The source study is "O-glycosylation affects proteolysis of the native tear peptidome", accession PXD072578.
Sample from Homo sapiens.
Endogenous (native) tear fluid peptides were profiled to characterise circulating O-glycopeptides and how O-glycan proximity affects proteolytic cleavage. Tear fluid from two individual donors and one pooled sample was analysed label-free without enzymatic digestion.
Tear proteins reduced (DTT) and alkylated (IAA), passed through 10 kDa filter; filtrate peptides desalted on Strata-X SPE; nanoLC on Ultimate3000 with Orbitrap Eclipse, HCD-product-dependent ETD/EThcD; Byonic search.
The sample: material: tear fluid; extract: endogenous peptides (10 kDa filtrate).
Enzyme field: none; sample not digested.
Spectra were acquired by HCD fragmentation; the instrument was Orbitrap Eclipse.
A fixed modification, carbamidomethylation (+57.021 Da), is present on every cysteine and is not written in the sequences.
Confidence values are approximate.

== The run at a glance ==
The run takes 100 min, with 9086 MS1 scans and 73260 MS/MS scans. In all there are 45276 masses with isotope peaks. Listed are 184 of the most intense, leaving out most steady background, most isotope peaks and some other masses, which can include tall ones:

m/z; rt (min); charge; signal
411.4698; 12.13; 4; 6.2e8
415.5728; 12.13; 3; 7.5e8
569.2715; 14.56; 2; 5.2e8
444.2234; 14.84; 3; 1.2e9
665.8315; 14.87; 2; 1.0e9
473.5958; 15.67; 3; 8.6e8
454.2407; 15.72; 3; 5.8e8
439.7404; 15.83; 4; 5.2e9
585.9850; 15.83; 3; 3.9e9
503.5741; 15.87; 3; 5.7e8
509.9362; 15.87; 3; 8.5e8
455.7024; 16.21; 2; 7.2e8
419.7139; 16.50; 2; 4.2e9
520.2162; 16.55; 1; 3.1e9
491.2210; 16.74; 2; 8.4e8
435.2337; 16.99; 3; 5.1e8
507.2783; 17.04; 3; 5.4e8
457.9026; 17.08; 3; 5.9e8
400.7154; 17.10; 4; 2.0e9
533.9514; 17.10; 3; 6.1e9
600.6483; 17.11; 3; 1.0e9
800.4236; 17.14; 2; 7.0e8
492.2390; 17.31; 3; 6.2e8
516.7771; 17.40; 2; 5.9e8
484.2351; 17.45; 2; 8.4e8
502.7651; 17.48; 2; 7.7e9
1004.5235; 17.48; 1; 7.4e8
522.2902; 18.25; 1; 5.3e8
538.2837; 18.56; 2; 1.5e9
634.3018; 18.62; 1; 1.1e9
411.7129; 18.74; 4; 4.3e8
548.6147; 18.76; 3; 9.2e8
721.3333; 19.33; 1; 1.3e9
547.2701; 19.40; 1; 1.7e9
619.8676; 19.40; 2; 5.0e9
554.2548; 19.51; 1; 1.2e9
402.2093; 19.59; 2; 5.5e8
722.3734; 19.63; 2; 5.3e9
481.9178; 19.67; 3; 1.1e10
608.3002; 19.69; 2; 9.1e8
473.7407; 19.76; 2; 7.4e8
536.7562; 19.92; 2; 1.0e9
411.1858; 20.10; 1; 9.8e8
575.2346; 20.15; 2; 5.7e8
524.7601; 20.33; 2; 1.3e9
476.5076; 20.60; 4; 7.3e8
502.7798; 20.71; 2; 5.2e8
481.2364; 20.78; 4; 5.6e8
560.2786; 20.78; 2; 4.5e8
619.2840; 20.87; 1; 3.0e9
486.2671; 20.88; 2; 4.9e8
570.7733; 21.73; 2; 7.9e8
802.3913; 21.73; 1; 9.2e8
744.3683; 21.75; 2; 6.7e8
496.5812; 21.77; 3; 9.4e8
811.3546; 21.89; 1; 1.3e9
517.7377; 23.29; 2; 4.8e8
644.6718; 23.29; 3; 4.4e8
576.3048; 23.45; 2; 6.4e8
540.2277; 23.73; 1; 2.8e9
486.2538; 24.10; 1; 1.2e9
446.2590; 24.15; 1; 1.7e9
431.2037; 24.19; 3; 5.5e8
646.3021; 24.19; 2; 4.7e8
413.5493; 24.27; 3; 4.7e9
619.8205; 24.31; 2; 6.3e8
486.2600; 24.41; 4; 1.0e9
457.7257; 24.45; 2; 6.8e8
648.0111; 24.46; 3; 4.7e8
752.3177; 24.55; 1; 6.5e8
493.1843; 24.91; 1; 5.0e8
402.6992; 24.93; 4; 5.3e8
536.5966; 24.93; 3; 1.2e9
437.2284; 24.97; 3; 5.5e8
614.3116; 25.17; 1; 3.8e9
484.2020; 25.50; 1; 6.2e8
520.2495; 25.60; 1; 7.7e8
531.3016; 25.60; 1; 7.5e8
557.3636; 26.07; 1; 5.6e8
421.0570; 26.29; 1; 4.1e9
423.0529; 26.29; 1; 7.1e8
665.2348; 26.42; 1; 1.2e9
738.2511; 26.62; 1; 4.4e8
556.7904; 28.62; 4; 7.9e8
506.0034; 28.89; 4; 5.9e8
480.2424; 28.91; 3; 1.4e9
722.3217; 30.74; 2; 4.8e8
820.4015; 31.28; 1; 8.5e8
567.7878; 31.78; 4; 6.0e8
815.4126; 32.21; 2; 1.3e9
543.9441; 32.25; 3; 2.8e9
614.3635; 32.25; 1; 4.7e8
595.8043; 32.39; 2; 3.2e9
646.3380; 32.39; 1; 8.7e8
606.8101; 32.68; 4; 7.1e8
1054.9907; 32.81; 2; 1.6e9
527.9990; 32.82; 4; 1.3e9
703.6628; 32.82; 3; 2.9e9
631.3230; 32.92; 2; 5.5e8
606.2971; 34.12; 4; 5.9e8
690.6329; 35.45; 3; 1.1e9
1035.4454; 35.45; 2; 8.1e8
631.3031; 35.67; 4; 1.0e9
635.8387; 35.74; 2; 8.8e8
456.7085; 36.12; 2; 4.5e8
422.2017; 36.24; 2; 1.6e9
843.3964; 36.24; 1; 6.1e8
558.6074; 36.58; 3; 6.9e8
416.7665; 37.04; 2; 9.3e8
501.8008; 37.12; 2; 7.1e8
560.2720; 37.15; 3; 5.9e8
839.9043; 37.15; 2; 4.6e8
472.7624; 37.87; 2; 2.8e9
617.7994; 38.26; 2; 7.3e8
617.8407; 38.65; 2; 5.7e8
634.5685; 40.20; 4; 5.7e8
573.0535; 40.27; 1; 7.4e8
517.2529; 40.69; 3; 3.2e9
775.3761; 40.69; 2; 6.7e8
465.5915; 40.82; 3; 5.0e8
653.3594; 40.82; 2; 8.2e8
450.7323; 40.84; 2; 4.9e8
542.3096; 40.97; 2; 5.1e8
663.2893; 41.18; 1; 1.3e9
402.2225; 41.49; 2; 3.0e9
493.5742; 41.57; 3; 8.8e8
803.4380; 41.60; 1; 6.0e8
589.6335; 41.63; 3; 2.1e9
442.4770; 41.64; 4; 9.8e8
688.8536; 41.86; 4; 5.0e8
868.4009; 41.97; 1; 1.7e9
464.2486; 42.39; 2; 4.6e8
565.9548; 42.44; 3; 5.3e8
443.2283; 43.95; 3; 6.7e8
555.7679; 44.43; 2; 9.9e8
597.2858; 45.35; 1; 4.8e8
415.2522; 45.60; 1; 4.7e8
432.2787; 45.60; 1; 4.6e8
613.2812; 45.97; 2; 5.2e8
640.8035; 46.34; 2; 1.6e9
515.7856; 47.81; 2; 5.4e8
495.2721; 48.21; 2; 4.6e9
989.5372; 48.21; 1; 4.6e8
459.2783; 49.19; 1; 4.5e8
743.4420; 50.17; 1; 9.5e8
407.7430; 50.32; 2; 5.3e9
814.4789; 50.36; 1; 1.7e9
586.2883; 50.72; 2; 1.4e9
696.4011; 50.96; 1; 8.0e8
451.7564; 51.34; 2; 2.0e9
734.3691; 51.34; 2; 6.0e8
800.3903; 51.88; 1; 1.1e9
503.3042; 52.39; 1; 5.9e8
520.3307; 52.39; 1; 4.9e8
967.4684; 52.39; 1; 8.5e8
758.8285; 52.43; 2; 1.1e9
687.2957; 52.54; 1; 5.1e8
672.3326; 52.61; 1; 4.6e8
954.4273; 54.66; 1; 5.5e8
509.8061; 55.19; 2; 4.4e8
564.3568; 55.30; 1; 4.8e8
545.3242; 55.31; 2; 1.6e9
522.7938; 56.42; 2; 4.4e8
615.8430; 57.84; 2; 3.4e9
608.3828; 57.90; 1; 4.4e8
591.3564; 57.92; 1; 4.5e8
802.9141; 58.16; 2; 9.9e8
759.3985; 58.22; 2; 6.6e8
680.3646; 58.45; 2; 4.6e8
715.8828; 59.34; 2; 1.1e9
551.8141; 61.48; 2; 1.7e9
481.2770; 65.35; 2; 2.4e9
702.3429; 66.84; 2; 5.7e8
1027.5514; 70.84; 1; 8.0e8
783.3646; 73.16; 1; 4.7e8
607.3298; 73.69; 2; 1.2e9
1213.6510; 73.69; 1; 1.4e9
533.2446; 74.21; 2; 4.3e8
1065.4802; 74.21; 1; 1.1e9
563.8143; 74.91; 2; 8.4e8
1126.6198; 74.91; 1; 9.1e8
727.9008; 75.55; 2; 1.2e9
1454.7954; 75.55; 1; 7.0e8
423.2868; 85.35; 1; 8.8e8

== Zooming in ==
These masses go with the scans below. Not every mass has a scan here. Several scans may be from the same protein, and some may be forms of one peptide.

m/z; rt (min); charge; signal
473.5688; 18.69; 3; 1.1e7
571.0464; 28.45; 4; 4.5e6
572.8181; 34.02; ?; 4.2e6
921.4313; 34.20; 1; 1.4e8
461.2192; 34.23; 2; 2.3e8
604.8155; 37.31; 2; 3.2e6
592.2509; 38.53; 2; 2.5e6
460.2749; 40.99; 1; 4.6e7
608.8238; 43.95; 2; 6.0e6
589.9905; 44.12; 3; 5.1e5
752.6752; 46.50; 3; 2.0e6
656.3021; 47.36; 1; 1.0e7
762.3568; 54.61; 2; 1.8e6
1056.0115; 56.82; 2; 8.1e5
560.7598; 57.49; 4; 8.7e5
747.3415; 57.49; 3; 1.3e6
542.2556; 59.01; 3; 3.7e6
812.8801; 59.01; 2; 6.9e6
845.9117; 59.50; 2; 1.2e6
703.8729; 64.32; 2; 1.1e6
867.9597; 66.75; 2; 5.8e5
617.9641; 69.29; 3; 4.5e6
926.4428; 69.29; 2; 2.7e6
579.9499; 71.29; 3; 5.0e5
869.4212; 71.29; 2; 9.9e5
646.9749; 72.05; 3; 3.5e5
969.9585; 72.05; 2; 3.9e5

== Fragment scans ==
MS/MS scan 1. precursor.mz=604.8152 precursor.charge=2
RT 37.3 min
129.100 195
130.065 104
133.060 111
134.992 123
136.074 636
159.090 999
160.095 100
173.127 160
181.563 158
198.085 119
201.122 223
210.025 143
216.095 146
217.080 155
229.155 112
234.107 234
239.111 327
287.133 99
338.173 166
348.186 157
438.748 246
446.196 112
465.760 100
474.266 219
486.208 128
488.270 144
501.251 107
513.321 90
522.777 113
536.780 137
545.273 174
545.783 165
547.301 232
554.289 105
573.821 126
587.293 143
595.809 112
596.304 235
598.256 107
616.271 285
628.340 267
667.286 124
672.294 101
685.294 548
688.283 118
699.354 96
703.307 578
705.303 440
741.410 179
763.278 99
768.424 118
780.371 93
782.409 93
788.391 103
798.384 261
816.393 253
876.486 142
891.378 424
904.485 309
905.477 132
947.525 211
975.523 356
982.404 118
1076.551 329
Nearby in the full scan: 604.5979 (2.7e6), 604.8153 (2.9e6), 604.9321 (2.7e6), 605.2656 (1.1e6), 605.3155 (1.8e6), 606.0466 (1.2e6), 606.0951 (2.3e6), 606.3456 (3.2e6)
Proposed peptide: DIRKDLYANT
Certainty: 0.90
Source protein: Actin, cytoplasmic 2 (ACTG1, P63261) (or a close relative)
Fragment matches:
ion	m/z
imm Y	136.074
a2	201.122
y2-18	216.095
y2-17	217.080
y2	234.107
y3-18	287.133
b8^2	488.270
b9-17^2	536.780
y9^2	547.301
precursor-18^2	595.809
precursor-17^2	596.304
b5	628.340
a7	876.486
b7	904.485
a8	947.525
b8	975.523

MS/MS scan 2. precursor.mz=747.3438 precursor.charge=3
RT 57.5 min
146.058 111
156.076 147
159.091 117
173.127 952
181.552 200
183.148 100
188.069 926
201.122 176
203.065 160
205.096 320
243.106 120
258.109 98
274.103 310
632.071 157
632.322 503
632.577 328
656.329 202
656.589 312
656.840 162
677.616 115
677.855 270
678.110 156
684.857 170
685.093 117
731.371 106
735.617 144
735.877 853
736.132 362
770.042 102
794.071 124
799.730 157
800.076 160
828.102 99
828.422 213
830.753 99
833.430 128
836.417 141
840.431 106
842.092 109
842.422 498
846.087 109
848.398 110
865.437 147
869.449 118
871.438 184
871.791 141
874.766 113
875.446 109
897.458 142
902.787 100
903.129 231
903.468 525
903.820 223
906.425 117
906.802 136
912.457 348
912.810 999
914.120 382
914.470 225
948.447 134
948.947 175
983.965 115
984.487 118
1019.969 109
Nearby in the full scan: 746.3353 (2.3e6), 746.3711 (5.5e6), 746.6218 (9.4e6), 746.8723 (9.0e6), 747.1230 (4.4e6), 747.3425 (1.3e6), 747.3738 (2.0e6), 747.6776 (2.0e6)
Proposed peptide: SDAAAEAMGKFKQCFLNQSH
Certainty: 0.90
Source protein: Mammaglobin-B (SCGB2A1, O75556)
Fragment matches:
ion	m/z
y1	156.076
b2	203.065
y2	243.106
b3	274.103
y14^2	848.398
y16^2	948.447
y16^2 iso1	948.947
y17^2	983.965

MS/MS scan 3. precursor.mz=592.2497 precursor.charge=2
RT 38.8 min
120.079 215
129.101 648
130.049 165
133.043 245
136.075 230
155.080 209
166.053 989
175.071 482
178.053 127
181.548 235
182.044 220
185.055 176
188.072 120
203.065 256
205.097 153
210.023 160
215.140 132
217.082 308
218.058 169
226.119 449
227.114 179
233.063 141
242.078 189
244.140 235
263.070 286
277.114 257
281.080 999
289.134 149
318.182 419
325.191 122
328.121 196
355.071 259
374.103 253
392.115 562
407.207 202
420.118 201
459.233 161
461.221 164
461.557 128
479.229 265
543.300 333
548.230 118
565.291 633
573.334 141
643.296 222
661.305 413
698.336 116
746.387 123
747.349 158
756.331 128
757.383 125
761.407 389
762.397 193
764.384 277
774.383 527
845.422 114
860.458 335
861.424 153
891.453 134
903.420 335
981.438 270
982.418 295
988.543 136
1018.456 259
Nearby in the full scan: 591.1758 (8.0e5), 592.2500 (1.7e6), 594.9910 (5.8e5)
Proposed peptide: DSGCKLLEDM[Oxidation]
Certainty: 0.99
Source protein: Mammaglobin-B (SCGB2A1, O75556)
Fragment matches:
ion	m/z
imm C(cam)	133.043
y1	166.053
a2	175.071
b2-18	185.055
b2	203.065
y2-64	217.082
b3-18	242.078
y2-18	263.070
y2	281.080
y3-18	392.115
b4	420.118
b6-18	643.296
b6	661.305
y6-18	746.387
y6-17	747.349
y6	764.384
b7	774.383
b8	903.420
y8	981.438
b9	1018.456

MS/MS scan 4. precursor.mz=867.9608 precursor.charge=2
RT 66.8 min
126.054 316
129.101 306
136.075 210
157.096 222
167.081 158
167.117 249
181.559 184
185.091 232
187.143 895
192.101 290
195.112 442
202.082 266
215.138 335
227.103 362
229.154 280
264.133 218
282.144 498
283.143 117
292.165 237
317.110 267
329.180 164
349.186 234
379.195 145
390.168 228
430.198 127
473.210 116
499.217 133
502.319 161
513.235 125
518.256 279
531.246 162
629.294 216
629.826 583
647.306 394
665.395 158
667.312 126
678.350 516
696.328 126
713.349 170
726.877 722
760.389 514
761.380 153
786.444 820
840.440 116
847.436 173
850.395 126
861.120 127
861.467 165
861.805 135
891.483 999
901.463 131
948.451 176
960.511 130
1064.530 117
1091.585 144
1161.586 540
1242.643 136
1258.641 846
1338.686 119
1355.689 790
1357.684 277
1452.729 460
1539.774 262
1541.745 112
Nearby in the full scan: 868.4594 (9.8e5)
Proposed peptide: TINSDISIPEYKELL
Certainty: 0.99
Source protein: Mammaglobin-B (SCGB2A1, O75556)
Fragment matches:
ion	m/z
imm Y	136.075
a2	187.143
b2	215.138
b3	329.180
y4	502.319
b5-18	513.235
b5	531.246
y5	665.395
b7-18	713.349
y7	891.483
y9	1091.585

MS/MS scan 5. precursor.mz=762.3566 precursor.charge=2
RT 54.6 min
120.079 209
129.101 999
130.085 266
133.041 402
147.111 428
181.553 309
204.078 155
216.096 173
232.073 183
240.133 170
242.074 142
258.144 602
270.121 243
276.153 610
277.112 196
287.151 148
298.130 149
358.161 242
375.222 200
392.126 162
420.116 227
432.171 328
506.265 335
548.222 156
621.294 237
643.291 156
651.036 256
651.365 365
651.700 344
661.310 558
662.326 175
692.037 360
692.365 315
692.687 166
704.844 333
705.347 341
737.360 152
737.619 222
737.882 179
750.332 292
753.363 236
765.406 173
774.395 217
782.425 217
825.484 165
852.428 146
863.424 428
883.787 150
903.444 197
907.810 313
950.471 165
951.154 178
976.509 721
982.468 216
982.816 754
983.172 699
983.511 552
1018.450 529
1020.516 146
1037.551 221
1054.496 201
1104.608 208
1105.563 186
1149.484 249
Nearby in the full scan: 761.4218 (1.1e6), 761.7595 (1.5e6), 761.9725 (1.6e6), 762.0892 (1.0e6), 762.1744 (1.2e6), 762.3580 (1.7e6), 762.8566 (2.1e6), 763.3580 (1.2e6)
Compared with scan 3, this peptide measures about 340.21 Da heavier. Shared peaks include scan 3's b4, b6, b7 and b9. Shifted by that mass: scan 3's y1 to 506.265 (y4 here), y2 to 621.294 (y5 here), y6 to 1104.608 (y9 here).
Proposed peptide: DSGCKLLEDMVEK
Certainty: 0.99
Source protein: Mammaglobin-B (SCGB2A1, O75556)
Fragment matches:
ion	m/z
y1-18	129.101
y1-17	130.085
y1	147.111
b3-18	242.074
y2-18	258.144
y2	276.153
int. LED	358.161
y3	375.222
a4	392.126
b4	420.116
y4	506.265
b5	548.222
y5	621.294
b6-18	643.291
b6	661.310
y12^2	704.844
y12^2 iso1	705.347
y6	750.332
precursor-18^2	753.363
b7	774.395
y7	863.424
y8	976.509
b9	1018.450
y9	1104.608
b10	1149.484

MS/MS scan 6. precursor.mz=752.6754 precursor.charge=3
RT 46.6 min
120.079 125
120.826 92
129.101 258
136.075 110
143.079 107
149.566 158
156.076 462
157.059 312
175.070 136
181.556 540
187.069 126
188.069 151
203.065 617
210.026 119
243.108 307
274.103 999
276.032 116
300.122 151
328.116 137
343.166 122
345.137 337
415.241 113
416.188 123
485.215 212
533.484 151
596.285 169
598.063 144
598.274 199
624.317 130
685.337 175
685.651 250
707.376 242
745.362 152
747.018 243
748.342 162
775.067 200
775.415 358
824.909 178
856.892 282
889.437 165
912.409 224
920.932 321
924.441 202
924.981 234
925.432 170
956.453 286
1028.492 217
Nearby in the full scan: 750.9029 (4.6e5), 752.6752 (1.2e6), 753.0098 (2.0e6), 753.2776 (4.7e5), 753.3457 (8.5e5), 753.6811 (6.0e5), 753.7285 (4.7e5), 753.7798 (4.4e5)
Relative to scan 2, this peptide measures about 15.99 Da heavier. The peaks in common include scan 2's b2, b3, y1 and y2. Shifted by that mass, divided by the ion's charge: scan 2's y16^2 to 956.453.
Proposed peptide: SDAAAEAM[Oxidation]GKFKQCFLNQSH
Certainty: 0.90
Source protein: Mammaglobin-B (SCGB2A1, O75556)
Fragment matches:
ion	m/z
imm F	120.079
y1	156.076
a2	175.070
b2	203.065
y2	243.108
b3	274.103
b4	345.137
y4	485.215
y6	745.362
y15-17^2	912.409
y15^2	920.932
y16-64^2	924.441
y16^2	956.453

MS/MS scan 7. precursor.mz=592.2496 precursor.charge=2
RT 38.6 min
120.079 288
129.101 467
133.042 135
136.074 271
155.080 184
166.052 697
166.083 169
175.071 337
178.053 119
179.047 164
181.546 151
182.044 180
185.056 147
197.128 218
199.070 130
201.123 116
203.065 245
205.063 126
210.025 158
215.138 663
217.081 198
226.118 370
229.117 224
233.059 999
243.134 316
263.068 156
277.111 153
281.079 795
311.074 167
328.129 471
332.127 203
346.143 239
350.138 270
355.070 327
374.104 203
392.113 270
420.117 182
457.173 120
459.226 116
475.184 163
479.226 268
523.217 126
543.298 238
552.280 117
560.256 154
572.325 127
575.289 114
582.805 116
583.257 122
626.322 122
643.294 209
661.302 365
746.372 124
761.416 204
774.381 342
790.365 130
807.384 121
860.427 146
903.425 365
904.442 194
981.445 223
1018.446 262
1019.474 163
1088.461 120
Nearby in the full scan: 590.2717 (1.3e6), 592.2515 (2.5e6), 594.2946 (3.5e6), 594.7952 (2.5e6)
Same precursor as scan 3 and at about the same time. Shared peaks include that scan's b4, b6, b7, b8, b9, y1, y2 and y8.
Proposed peptide: DSGCKLLEDM[Oxidation]
Certainty: 0.99
Source protein: Mammaglobin-B (SCGB2A1, O75556)
Fragment matches:
ion	m/z
imm C(cam)	133.042
y1	166.052
a2	175.071
b2-18	185.056
b2	203.065
y2-64	217.081
y2-18	263.068
y2	281.079
y3-18	392.113
b4	420.117
y4	523.217
precursor-64^2	560.256
precursor-18^2	583.257
b6-18	643.294
b6	661.302
y6-18	746.372
b7	774.381
b8	903.425
y8	981.445
b9	1018.446

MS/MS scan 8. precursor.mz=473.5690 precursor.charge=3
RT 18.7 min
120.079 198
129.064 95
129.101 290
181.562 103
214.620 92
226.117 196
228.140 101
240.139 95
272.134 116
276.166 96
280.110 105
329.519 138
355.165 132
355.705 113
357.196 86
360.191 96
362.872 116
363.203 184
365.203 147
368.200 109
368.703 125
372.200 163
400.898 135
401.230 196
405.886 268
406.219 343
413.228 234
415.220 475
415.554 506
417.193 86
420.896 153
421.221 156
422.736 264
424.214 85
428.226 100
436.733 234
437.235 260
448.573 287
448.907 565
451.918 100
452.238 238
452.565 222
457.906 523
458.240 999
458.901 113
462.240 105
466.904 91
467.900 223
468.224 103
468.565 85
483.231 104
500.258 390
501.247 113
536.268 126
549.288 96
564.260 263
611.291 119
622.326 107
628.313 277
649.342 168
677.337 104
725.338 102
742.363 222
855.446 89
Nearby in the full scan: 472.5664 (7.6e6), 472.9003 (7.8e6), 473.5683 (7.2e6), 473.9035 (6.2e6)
Proposed peptide: KQCFLNQSHRT
Certainty: 0.99
Source protein: Mammaglobin-B (SCGB2A1, O75556)
Fragment matches:
ion	m/z
b2-18^2	120.079
y2	276.166
y3	413.228
b3	417.193
y7^2	428.226
precursor-17^3	467.900
y4-17	483.231
y4	500.258
a4	536.268
b4	564.260
y5-17	611.291
y5	628.313
b5	677.337
y6-17	725.338
y6	742.363
y7	855.446

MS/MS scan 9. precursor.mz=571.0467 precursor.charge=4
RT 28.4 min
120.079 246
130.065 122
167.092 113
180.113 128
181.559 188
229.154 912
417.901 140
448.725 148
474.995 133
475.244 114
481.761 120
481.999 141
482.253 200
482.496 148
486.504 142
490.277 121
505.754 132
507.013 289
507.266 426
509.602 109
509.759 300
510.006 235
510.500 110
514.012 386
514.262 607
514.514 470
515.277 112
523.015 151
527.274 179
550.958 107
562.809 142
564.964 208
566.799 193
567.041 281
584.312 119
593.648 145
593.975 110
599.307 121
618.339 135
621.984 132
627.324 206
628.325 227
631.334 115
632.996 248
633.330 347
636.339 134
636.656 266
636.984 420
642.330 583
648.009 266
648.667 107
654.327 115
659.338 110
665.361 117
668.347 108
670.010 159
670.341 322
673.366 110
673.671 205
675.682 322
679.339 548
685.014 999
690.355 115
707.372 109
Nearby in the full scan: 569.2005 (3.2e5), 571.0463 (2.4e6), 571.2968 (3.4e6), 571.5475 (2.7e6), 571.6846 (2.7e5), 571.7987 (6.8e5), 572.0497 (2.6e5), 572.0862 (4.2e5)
Proposed peptide: unassigned

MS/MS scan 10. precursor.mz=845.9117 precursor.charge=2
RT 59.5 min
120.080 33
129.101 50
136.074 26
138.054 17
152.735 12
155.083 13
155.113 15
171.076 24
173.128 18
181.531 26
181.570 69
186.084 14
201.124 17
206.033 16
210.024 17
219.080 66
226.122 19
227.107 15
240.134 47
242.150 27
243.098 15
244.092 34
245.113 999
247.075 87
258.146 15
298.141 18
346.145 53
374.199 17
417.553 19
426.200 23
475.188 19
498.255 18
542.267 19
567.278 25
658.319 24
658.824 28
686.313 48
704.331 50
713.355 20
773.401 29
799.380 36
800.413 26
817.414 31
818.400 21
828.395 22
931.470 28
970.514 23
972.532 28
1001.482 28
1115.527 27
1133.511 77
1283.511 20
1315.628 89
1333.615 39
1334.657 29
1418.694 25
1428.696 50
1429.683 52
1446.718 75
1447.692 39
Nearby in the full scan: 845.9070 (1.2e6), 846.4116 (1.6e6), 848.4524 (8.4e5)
Proposed peptide: DMVEKTINSDISIPE
Certainty: 0.99
Source protein: Mammaglobin-B (SCGB2A1, O75556)
Fragment matches:
ion	m/z
int. IS-28	173.128
int. IS	201.124
a2	219.080
y2-18	227.107
int. EK-18	240.134
y2	245.113
b2	247.075
int. EK	258.146
b3	346.145
b4	475.188
b12-18^2	658.319
b12-18^2 iso1	658.824
b6-18	686.313
b6	704.331
b7	817.414
b8	931.470
b10	1133.511
b12-18	1315.628
b12	1333.615
b13-18	1428.696
b13-17	1429.683
b13	1446.718

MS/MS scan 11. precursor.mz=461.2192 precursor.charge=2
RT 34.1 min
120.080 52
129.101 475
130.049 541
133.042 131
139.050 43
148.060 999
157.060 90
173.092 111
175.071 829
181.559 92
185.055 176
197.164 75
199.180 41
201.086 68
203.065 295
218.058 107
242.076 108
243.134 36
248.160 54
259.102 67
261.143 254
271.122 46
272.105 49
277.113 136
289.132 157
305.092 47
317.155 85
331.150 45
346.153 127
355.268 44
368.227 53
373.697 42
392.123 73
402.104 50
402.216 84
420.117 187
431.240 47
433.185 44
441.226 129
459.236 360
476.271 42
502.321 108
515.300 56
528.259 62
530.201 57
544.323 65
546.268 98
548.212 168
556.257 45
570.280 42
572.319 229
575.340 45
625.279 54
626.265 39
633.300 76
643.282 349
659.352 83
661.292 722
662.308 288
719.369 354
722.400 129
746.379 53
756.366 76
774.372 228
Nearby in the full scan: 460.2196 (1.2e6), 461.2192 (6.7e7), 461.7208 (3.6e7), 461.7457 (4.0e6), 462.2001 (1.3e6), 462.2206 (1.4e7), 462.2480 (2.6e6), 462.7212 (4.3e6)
Relative to scan 5, this peptide measures about 602.27 Da lighter. The peaks in common include scan 5's b4 and b5. Moved by the same mass: that scan's y6 to 148.060 (y1 here), y7 to 261.143 (y2 here), y9 to 502.321 (y4 here).
Proposed peptide: DSGCKLLE
Certainty: 0.95
Source protein: Mammaglobin-B (SCGB2A1, O75556)
Fragment matches:
ion	m/z
y1-18	130.049
imm C(cam)	133.042
y1	148.060
a2	175.071
b2-18	185.055
b2	203.065
int. GC	218.058
b3-18	242.076
y2-18	243.134
y2	261.143
int. CK	289.132
int. SGC	305.092
b6^2	331.150
int. GCK	346.153
int. KLL	355.268
a4	392.123
b4-18	402.104
int. CKL	402.216
b4	420.117
int. SGCK	433.185
int. GCKL	459.236
y4	502.321
int. CKLL	515.300
b5-18	530.201
b5	548.212
a6	633.300
b6-18	643.282
b6	661.292
y6	719.369
a7	746.379
b7-18	756.366
b7	774.372

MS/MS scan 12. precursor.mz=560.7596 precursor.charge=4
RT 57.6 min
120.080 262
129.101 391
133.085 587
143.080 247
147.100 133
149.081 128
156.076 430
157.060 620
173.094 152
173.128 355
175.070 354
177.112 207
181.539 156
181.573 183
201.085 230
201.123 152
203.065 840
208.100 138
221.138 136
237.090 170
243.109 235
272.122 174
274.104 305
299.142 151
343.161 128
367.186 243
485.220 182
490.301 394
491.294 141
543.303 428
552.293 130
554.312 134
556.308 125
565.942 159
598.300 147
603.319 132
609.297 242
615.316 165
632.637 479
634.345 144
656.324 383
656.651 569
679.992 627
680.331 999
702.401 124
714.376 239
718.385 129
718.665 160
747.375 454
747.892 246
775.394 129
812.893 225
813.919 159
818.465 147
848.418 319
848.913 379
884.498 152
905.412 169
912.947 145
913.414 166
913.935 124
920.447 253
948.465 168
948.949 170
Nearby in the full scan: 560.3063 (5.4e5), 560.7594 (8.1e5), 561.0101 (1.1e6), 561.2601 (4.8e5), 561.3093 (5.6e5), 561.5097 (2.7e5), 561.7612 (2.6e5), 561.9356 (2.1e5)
The same neutral mass as scan 2, in a different charge state and at about the same time. Shared peaks include that scan's b2, b3, y1, y2 and y16^2.
Proposed peptide: SDAAAEAMGKFKQCFLNQSH
Certainty: 0.99
Source protein: Mammaglobin-B (SCGB2A1, O75556)
Fragment matches:
ion	m/z
imm F	120.080
y1	156.076
a2	175.070
b2	203.065
y2	243.109
b3	274.104
int. AAAE	343.161
y14^3	565.942
y5	598.300
y16^3	632.637
y17^3	656.324
y18^3	679.992
y18^3 iso1	680.331
y12^2	747.375
y13^2	812.893
y14^2	848.418
y14^2 iso1	848.913
y15^2	912.947
y16^2	948.465

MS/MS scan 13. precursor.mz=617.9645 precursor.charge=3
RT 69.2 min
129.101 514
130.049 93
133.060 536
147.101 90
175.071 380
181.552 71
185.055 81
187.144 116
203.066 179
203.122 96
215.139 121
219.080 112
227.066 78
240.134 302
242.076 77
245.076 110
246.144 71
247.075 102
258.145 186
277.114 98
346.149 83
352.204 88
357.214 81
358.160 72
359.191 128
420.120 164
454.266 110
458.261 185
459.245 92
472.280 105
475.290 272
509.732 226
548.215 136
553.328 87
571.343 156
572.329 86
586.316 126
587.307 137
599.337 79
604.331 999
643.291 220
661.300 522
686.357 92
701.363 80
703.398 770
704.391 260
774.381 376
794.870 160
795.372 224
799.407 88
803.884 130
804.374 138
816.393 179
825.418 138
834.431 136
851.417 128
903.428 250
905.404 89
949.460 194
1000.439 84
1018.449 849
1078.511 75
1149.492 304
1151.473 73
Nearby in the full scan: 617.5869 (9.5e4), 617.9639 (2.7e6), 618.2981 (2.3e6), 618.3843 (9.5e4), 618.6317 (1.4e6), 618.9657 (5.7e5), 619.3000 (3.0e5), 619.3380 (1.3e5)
Compared with scan 5, the neutral mass is about 328.17 Da heavier. Shared peaks include that scan's b4, b5, b6, b7, b9 and b10. Moved by the same mass: that scan's y1 to 475.290 (y4 here), y2 to 604.331 (y5 here), y3 to 703.398 (y6 here), y4 to 834.431 (y7 here), y5 to 949.460 (y8 here).
Proposed peptide: DSGCKLLEDMVEKTIN
Certainty: 0.99
Source protein: Mammaglobin-B (SCGB2A1, O75556)
Fragment matches:
ion	m/z
y1	133.060
a2	175.071
b2-18	185.055
int. TI-28	187.144
b2	203.066
int. TI	215.139
int. DM-28	219.080
int. ED-18	227.066
int. EK-18	240.134
b3-18	242.076
int. ED	245.076
y2	246.144
int. DM	247.075
int. EK	258.145
y6^2	352.204
int. VEK	357.214
int. LED	358.160
int. EKT	359.191
b4	420.120
y4-17	458.261
int. EKTI	472.280
y4	475.290
b9^2	509.732
b5	548.215
y5-18	586.316
y5-17	587.307
y5	604.331
b6-18	643.291
b6	661.300
y6	703.398
b7	774.381
b14-18^2	794.870
b14-17^2	795.372
b14^2	803.884
y14^2	825.418
y7	834.431
b15-18^2	851.417
b8	903.428
y8	949.460
b9-18	1000.439
b9	1018.449
y9	1078.511
b10	1149.492

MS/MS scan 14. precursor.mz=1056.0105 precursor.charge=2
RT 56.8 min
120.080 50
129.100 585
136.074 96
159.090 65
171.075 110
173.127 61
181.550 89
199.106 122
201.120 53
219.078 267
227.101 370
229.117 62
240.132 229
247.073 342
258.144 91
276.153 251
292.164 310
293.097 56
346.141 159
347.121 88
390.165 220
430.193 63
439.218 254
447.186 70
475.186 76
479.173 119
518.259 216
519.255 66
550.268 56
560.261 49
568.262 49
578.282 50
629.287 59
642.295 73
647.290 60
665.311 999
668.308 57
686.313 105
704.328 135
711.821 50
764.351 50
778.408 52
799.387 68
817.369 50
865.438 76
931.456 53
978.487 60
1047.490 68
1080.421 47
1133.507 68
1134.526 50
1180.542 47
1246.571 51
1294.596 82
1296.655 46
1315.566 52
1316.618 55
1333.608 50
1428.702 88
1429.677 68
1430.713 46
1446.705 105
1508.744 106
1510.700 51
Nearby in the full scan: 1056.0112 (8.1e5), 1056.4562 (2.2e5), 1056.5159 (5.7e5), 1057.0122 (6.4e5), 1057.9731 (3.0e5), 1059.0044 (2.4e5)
Against scan 10, this peptide measures about 420.20 Da heavier. The peaks in common include that scan's b2, b3, b4, b6, b8, b10, b12 and b13. Moved by the same mass: that scan's y2 to 665.311 (y5 here).
Proposed peptide: DMVEKTINSDISIPEYKE
Certainty: 0.99
Source protein: Mammaglobin-B (SCGB2A1, O75556)
Fragment matches:
ion	m/z
imm Y	136.074
int. PE-28	199.106
a2	219.078
int. PE	227.101
int. VE	229.117
b2	247.073
y2-18	258.144
y2	276.153
int. YK	292.164
b3	346.141
int. PEY	390.165
int. INSD	430.193
y3	439.218
a4	447.186
b4	475.186
int. PEYK	518.259
y4	568.262
y5	665.311
b6-18	686.313
b6	704.328
y6	778.408
b7-18	799.387
y7	865.438
b8	931.456
precursor-17^2	1047.490
b10	1133.507
y11	1294.596
b12-17	1316.618
b12	1333.608
b13-18	1428.702
b13-17	1429.677
b13	1446.705
y13	1508.744

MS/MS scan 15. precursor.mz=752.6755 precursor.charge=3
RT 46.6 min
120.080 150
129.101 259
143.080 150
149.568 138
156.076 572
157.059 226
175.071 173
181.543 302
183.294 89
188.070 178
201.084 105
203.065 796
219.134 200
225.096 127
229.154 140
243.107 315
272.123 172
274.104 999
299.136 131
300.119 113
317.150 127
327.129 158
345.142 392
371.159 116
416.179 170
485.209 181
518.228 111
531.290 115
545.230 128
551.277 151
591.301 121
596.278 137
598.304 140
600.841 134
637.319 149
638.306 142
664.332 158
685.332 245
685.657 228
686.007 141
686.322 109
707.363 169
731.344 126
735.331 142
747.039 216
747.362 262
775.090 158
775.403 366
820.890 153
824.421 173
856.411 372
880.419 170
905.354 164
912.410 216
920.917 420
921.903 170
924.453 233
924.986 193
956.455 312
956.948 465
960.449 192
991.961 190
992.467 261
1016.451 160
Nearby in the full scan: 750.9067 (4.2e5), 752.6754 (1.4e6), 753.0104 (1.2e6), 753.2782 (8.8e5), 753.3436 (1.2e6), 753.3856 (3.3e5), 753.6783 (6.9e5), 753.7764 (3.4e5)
Same precursor as scan 6 and at about the same time. The peaks in common include that scan's b2, b3, b4, y1, y2, y4, y15^2 and y16^2.
Proposed peptide: SDAAAEAM[Oxidation]GKFKQCFLNQSH
Certainty: 0.99
Source protein: Mammaglobin-B (SCGB2A1, O75556)
Fragment matches:
ion	m/z
imm F	120.080
y1	156.076
a2	175.071
b2	203.065
y2-18	225.096
y2	243.107
int. AAE	272.123
b3	274.104
b4-18	327.129
b4	345.142
b5	416.179
y4	485.209
b6	545.230
y5	598.304
precursor-64^3	731.344
y12^2	747.362
y13^2	820.890
y14^2	856.411
y15-17^2	912.410
y15^2	920.917
y16-64^2	924.453
y16^2	956.455
y16^2 iso1	956.948
y17^2	991.961
y17^2 iso1	992.467

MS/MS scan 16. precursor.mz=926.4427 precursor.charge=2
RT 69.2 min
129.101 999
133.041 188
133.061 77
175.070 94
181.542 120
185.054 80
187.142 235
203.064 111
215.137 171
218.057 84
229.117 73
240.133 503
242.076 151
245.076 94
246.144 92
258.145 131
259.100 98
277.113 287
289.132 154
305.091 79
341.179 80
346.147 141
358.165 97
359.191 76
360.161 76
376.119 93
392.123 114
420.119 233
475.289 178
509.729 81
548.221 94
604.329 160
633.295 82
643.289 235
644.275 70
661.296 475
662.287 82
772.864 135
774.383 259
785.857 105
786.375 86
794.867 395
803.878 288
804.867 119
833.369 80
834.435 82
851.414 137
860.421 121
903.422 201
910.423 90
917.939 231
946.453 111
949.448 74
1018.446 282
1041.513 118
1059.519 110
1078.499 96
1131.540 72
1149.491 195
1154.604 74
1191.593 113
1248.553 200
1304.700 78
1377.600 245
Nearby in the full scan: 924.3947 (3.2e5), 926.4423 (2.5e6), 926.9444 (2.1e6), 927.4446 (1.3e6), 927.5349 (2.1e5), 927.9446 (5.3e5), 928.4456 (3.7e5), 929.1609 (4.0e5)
The same neutral mass as scan 13, at another charge and at about the same time. The peaks in common include that scan's b14^2, y1, y2, y4, y5, y7, y8 and y9.
Proposed peptide: DSGCKLLEDMVEKTIN
Certainty: 0.99
Source protein: Mammaglobin-B (SCGB2A1, O75556)
Fragment matches:
ion	m/z
imm C(cam)	133.041
y1	133.061
a2	175.070
b2-18	185.054
int. TI-28	187.142
b2	203.064
int. TI	215.137
int. GC	218.057
y2-17	229.117
int. EK-18	240.133
b3-18	242.076
int. ED	245.076
y2	246.144
int. EK	258.145
int. CK	289.132
int. SGC	305.091
int. EKT-18	341.179
int. EKT	359.191
int. MVE	360.161
int. EDM	376.119
a4	392.123
b4	420.119
y4	475.289
b9^2	509.729
b5	548.221
y5	604.329
b6-18	643.289
b6-17	644.275
b6	661.296
b7	774.383
b14-18^2	794.867
b14^2	803.878
y7	834.435
b15-18^2	851.414
b15^2	860.421
b8	903.422
precursor-17^2	917.939
y8	949.448
b9	1018.446
y9	1078.499
b10	1149.491
y10	1191.593
b11	1248.553
y11	1304.700
b12	1377.600

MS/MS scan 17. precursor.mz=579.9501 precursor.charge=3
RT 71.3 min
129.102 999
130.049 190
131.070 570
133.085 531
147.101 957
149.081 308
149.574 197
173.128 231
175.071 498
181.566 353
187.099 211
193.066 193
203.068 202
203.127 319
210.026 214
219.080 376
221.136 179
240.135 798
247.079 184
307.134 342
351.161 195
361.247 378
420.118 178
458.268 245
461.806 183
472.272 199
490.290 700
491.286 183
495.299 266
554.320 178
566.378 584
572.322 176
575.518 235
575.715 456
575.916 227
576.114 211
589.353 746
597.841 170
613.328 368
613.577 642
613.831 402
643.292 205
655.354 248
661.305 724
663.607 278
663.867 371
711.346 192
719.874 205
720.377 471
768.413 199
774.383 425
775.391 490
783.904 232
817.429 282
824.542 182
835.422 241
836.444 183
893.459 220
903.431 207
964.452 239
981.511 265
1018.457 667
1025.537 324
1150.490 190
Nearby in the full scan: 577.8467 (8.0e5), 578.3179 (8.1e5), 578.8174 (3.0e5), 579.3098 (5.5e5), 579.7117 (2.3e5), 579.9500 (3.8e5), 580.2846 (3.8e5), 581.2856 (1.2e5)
Relative to scan 16, the neutral mass is about 114.04 Da lighter. The peaks in common include that scan's b2, b4, b6, b7, b8 and b9. Moved by the same mass: scan 16's y4 to 361.247 (y3 here), y5 to 490.290 (y4 here), y8 to 835.422 (y7 here), y9 to 964.452 (y8 here).
Proposed peptide: DSGCKLLEDMVEKTI
Certainty: 0.99
Source protein: Mammaglobin-B (SCGB2A1, O75556)
Fragment matches:
ion	m/z
a2	175.071
b2	203.068
y3	361.247
b4	420.118
y4-18	472.272
y4	490.290
y5-17	572.322
y5	589.353
b6-18	643.292
b6	661.305
y13^2	768.413
b7	774.383
y7-18	817.429
y7	835.422
b8	903.431
y8	964.452
b9	1018.457

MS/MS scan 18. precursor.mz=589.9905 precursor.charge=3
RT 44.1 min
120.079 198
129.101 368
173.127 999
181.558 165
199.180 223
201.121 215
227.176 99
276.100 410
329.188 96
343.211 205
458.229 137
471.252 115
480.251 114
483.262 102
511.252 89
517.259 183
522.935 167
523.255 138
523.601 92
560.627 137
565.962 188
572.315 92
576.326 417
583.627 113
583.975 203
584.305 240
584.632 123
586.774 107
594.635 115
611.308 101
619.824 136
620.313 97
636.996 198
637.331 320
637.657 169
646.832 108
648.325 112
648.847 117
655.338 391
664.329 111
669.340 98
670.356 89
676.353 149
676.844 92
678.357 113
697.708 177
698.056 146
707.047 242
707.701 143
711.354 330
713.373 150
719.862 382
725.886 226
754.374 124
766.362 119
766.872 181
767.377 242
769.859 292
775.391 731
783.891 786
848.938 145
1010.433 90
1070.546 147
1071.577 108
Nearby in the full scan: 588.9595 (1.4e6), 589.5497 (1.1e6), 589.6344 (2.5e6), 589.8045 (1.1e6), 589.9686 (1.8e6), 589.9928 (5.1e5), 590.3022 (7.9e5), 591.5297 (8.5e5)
Proposed peptide: unassigned

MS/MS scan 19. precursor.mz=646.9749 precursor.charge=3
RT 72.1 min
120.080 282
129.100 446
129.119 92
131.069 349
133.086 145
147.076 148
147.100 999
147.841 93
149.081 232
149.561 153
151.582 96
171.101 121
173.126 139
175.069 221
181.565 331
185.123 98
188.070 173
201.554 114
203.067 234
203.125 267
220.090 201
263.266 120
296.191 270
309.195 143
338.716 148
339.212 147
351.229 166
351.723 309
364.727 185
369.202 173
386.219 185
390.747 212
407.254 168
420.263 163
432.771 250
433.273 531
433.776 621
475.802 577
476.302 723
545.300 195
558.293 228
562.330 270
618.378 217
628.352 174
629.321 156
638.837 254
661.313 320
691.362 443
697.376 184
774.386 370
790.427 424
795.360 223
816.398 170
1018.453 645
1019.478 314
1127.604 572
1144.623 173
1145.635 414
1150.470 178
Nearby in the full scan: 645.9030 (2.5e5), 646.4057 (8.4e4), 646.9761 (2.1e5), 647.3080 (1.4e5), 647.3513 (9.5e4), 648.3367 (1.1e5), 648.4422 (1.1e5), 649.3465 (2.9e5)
Compared with scan 13, this peptide measures about 87.03 Da heavier. Shared peaks include scan 13's b2, b7 and b9. Moved by the same mass: that scan's y1 to 220.090 (y2 here), y4 to 562.330 (y5 here), y5 to 691.362 (y6 here), y6 to 790.427 (y7 here).
Proposed peptide: DSGCKLLEDMVEKTINS
Certainty: 0.90
Source protein: Mammaglobin-B (SCGB2A1, O75556)
Fragment matches:
ion	m/z
a2	175.069
b2	203.067
y2	220.090
y5-17	545.300
y5	562.330
y6	691.362
b7	774.386
y7	790.427
b14-17^2	795.360
b9	1018.453
y9-17	1019.478

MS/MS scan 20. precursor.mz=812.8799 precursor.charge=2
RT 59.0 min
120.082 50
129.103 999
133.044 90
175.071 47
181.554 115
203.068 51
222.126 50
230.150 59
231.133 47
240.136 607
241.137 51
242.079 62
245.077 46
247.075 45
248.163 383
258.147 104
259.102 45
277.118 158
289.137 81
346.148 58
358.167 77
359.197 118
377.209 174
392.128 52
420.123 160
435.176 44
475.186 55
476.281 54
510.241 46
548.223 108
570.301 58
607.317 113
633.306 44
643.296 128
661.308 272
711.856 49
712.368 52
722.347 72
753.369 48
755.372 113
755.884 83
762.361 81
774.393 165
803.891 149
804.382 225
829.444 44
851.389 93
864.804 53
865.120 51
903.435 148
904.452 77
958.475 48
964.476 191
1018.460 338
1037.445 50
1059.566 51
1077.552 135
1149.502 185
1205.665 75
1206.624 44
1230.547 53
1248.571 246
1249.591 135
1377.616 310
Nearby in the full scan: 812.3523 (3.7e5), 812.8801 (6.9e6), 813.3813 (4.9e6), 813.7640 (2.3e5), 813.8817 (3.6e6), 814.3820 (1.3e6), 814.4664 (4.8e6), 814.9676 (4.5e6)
Relative to scan 5, this peptide measures about 101.05 Da heavier. The peaks in common include that scan's b4, b5, b6, b7, b9 and b10. Moved by the same mass: scan 5's y1 to 248.163 (y2 here), y2 to 377.209 (y3 here), y3 to 476.281 (y4 here), y4 to 607.317 (y5 here), y5 to 722.347 (y6 here).
Proposed peptide: DSGCKLLEDMVEKT
Certainty: 0.99
Source protein: Mammaglobin-B (SCGB2A1, O75556)
Fragment matches:
ion	m/z
imm C(cam)	133.044
a2	175.071
b2	203.068
y2-18	230.150
y2-17	231.133
int. EK-18	240.136
b3-18	242.079
y2	248.163
int. EK	258.147
int. CK	289.137
int. DMV	346.148
int. LED	358.167
y3-18	359.197
y3	377.209
a4	392.128
b4	420.123
y4	476.281
b5	548.223
y5	607.317
a6	633.306
b6-18	643.296
b6	661.308
y12^2	711.856
y6	722.347
b13^2	753.369
y13^2	755.372
b7	774.393
precursor-18^2	803.891
precursor-17^2	804.382
y7	851.389
b8	903.435
y8	964.476
b9	1018.460
y9	1077.552
b10	1149.502
y10	1205.665
b11	1248.571
b12	1377.616

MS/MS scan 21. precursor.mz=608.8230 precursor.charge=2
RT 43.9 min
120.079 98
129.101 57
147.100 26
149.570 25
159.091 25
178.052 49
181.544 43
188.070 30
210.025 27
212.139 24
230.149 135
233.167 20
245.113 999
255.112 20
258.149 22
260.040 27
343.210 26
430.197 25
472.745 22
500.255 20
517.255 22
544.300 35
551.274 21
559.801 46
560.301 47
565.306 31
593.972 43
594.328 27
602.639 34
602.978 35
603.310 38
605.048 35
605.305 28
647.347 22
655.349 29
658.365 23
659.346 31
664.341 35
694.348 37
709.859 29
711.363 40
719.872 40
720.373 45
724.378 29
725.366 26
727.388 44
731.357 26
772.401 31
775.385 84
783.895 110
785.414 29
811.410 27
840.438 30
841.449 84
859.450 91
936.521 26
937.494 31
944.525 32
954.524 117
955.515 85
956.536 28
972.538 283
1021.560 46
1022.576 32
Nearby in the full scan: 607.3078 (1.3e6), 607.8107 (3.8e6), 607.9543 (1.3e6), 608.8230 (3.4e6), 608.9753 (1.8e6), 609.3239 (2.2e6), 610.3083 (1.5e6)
Against scan 10, this peptide measures about 474.18 Da lighter. Recurring here: scan 10's y2. Moved by the same mass: scan 10's b6 to 230.149 (b2 here), b10 to 659.346 (b6 here), b12 to 859.450 (b8 here), b13 to 972.538 (b9 here).
Proposed peptide: KTINSDISIPE
Certainty: 0.99
Source protein: Mammaglobin-B (SCGB2A1, O75556)
Fragment matches:
ion	m/z
b2-18	212.139
b2	230.149
y2	245.113
b5	544.300
b6	659.346
b8-18	841.449
b8	859.450
b9-18	954.524
b9-17	955.515
b9	972.538

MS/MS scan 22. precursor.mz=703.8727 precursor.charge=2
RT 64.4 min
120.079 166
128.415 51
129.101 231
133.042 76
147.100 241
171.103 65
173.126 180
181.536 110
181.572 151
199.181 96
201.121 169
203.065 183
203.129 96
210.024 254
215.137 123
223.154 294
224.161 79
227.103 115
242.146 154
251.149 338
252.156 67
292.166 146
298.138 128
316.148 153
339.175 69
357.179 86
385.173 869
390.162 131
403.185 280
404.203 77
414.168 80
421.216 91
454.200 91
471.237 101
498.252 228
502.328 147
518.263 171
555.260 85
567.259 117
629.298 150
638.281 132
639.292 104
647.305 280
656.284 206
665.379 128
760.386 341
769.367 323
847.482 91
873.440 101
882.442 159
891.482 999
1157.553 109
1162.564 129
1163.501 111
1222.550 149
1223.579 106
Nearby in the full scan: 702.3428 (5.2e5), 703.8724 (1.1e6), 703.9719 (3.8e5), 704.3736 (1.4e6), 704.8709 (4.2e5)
Compared with scan 4, the neutral mass is about 328.18 Da lighter. Recurring here: scan 4's y4, y5 and y7. Shifted by that mass: scan 4's b5 to 203.065 (b2 here).
Proposed peptide: SDISIPEYKELL
Certainty: 0.99
Source protein: Mammaglobin-B (SCGB2A1, O75556)
Fragment matches:
ion	m/z
b2	203.065
b3-18	298.138
b3	316.148
b4-18	385.173
b4	403.185
b5-18	498.252
y4	502.328
int. PEYK	518.263
int. PEYKE	647.305
y5	665.379
int. PEYKEL	760.386
y7	891.482
b10	1162.564

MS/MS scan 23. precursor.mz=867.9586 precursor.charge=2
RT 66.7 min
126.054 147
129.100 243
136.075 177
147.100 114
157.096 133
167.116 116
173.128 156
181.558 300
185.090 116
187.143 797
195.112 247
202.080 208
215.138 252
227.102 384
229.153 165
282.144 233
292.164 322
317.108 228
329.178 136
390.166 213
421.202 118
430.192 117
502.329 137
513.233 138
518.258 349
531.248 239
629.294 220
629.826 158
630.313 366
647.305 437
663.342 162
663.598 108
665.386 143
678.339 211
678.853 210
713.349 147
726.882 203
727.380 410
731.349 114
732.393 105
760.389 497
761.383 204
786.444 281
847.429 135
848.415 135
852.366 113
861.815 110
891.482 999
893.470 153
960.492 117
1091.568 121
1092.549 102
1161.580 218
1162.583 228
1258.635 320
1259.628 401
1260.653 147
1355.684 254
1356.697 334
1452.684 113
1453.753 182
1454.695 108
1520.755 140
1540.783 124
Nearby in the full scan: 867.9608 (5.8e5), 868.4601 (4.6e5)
Same precursor as scan 4 and at about the same time. The peaks in common include scan 4's b2, b3, b5, y4, y5 and y7.
Proposed peptide: TINSDISIPEYKELL
Certainty: 0.99
Source protein: Mammaglobin-B (SCGB2A1, O75556)
Fragment matches:
ion	m/z
imm Y	136.075
a2	187.143
b2	215.138
int. NSD	317.108
b3	329.178
int. PEY	390.166
int. INSD	430.192
y4	502.329
b5-18	513.233
int. PEYK	518.258
b5	531.248
int. PEYKE	647.305
y5	665.386
b7-18	713.349
b7	731.349
int. PEYKEL	760.389
y7	891.482
y13	1520.755

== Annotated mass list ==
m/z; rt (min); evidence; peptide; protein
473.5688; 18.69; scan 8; KQCFLNQSHRT; SCGB2A1
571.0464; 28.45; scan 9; unassigned; -
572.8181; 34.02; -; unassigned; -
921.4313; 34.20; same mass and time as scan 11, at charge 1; DSGCKLLE; SCGB2A1
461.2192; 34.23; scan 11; DSGCKLLE; SCGB2A1
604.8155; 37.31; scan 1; DIRKDLYANT; ACTG1 (or a close relative)
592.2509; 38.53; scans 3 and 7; DSGCKLLEDM[Oxidation]; SCGB2A1
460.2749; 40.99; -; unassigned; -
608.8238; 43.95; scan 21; KTINSDISIPE; SCGB2A1
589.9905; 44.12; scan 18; unassigned; -
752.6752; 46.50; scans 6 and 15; SDAAAEAM[Oxidation]GKFKQCFLNQSH; SCGB2A1
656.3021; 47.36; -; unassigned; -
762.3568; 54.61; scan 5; DSGCKLLEDMVEK; SCGB2A1
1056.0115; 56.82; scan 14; DMVEKTINSDISIPEYKE; SCGB2A1
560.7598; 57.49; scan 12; SDAAAEAMGKFKQCFLNQSH; SCGB2A1
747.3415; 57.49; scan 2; SDAAAEAMGKFKQCFLNQSH; SCGB2A1
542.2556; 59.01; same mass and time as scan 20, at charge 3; DSGCKLLEDMVEKT; SCGB2A1
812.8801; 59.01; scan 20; DSGCKLLEDMVEKT; SCGB2A1
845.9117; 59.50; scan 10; DMVEKTINSDISIPE; SCGB2A1
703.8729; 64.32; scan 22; SDISIPEYKELL; SCGB2A1
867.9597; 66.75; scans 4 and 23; TINSDISIPEYKELL; SCGB2A1
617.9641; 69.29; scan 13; DSGCKLLEDMVEKTIN; SCGB2A1
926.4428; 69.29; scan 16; DSGCKLLEDMVEKTIN; SCGB2A1
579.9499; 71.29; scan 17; DSGCKLLEDMVEKTI; SCGB2A1
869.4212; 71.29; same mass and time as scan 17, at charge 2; DSGCKLLEDMVEKTI; SCGB2A1
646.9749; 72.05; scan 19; DSGCKLLEDMVEKTINS; SCGB2A1
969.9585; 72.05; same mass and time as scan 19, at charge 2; DSGCKLLEDMVEKTINS; SCGB2A1

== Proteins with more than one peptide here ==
- Scans 2, 3, 4, 5, 6, 7, 8, 10, 11, 12, 13, 14, 15, 16, 17, 19, 20, 21, 22 and 23: 14 peptides of Mammaglobin-B (SCGB2A1, O75556). These scans cover residues 19-46 and 52-73 of its 95 residues.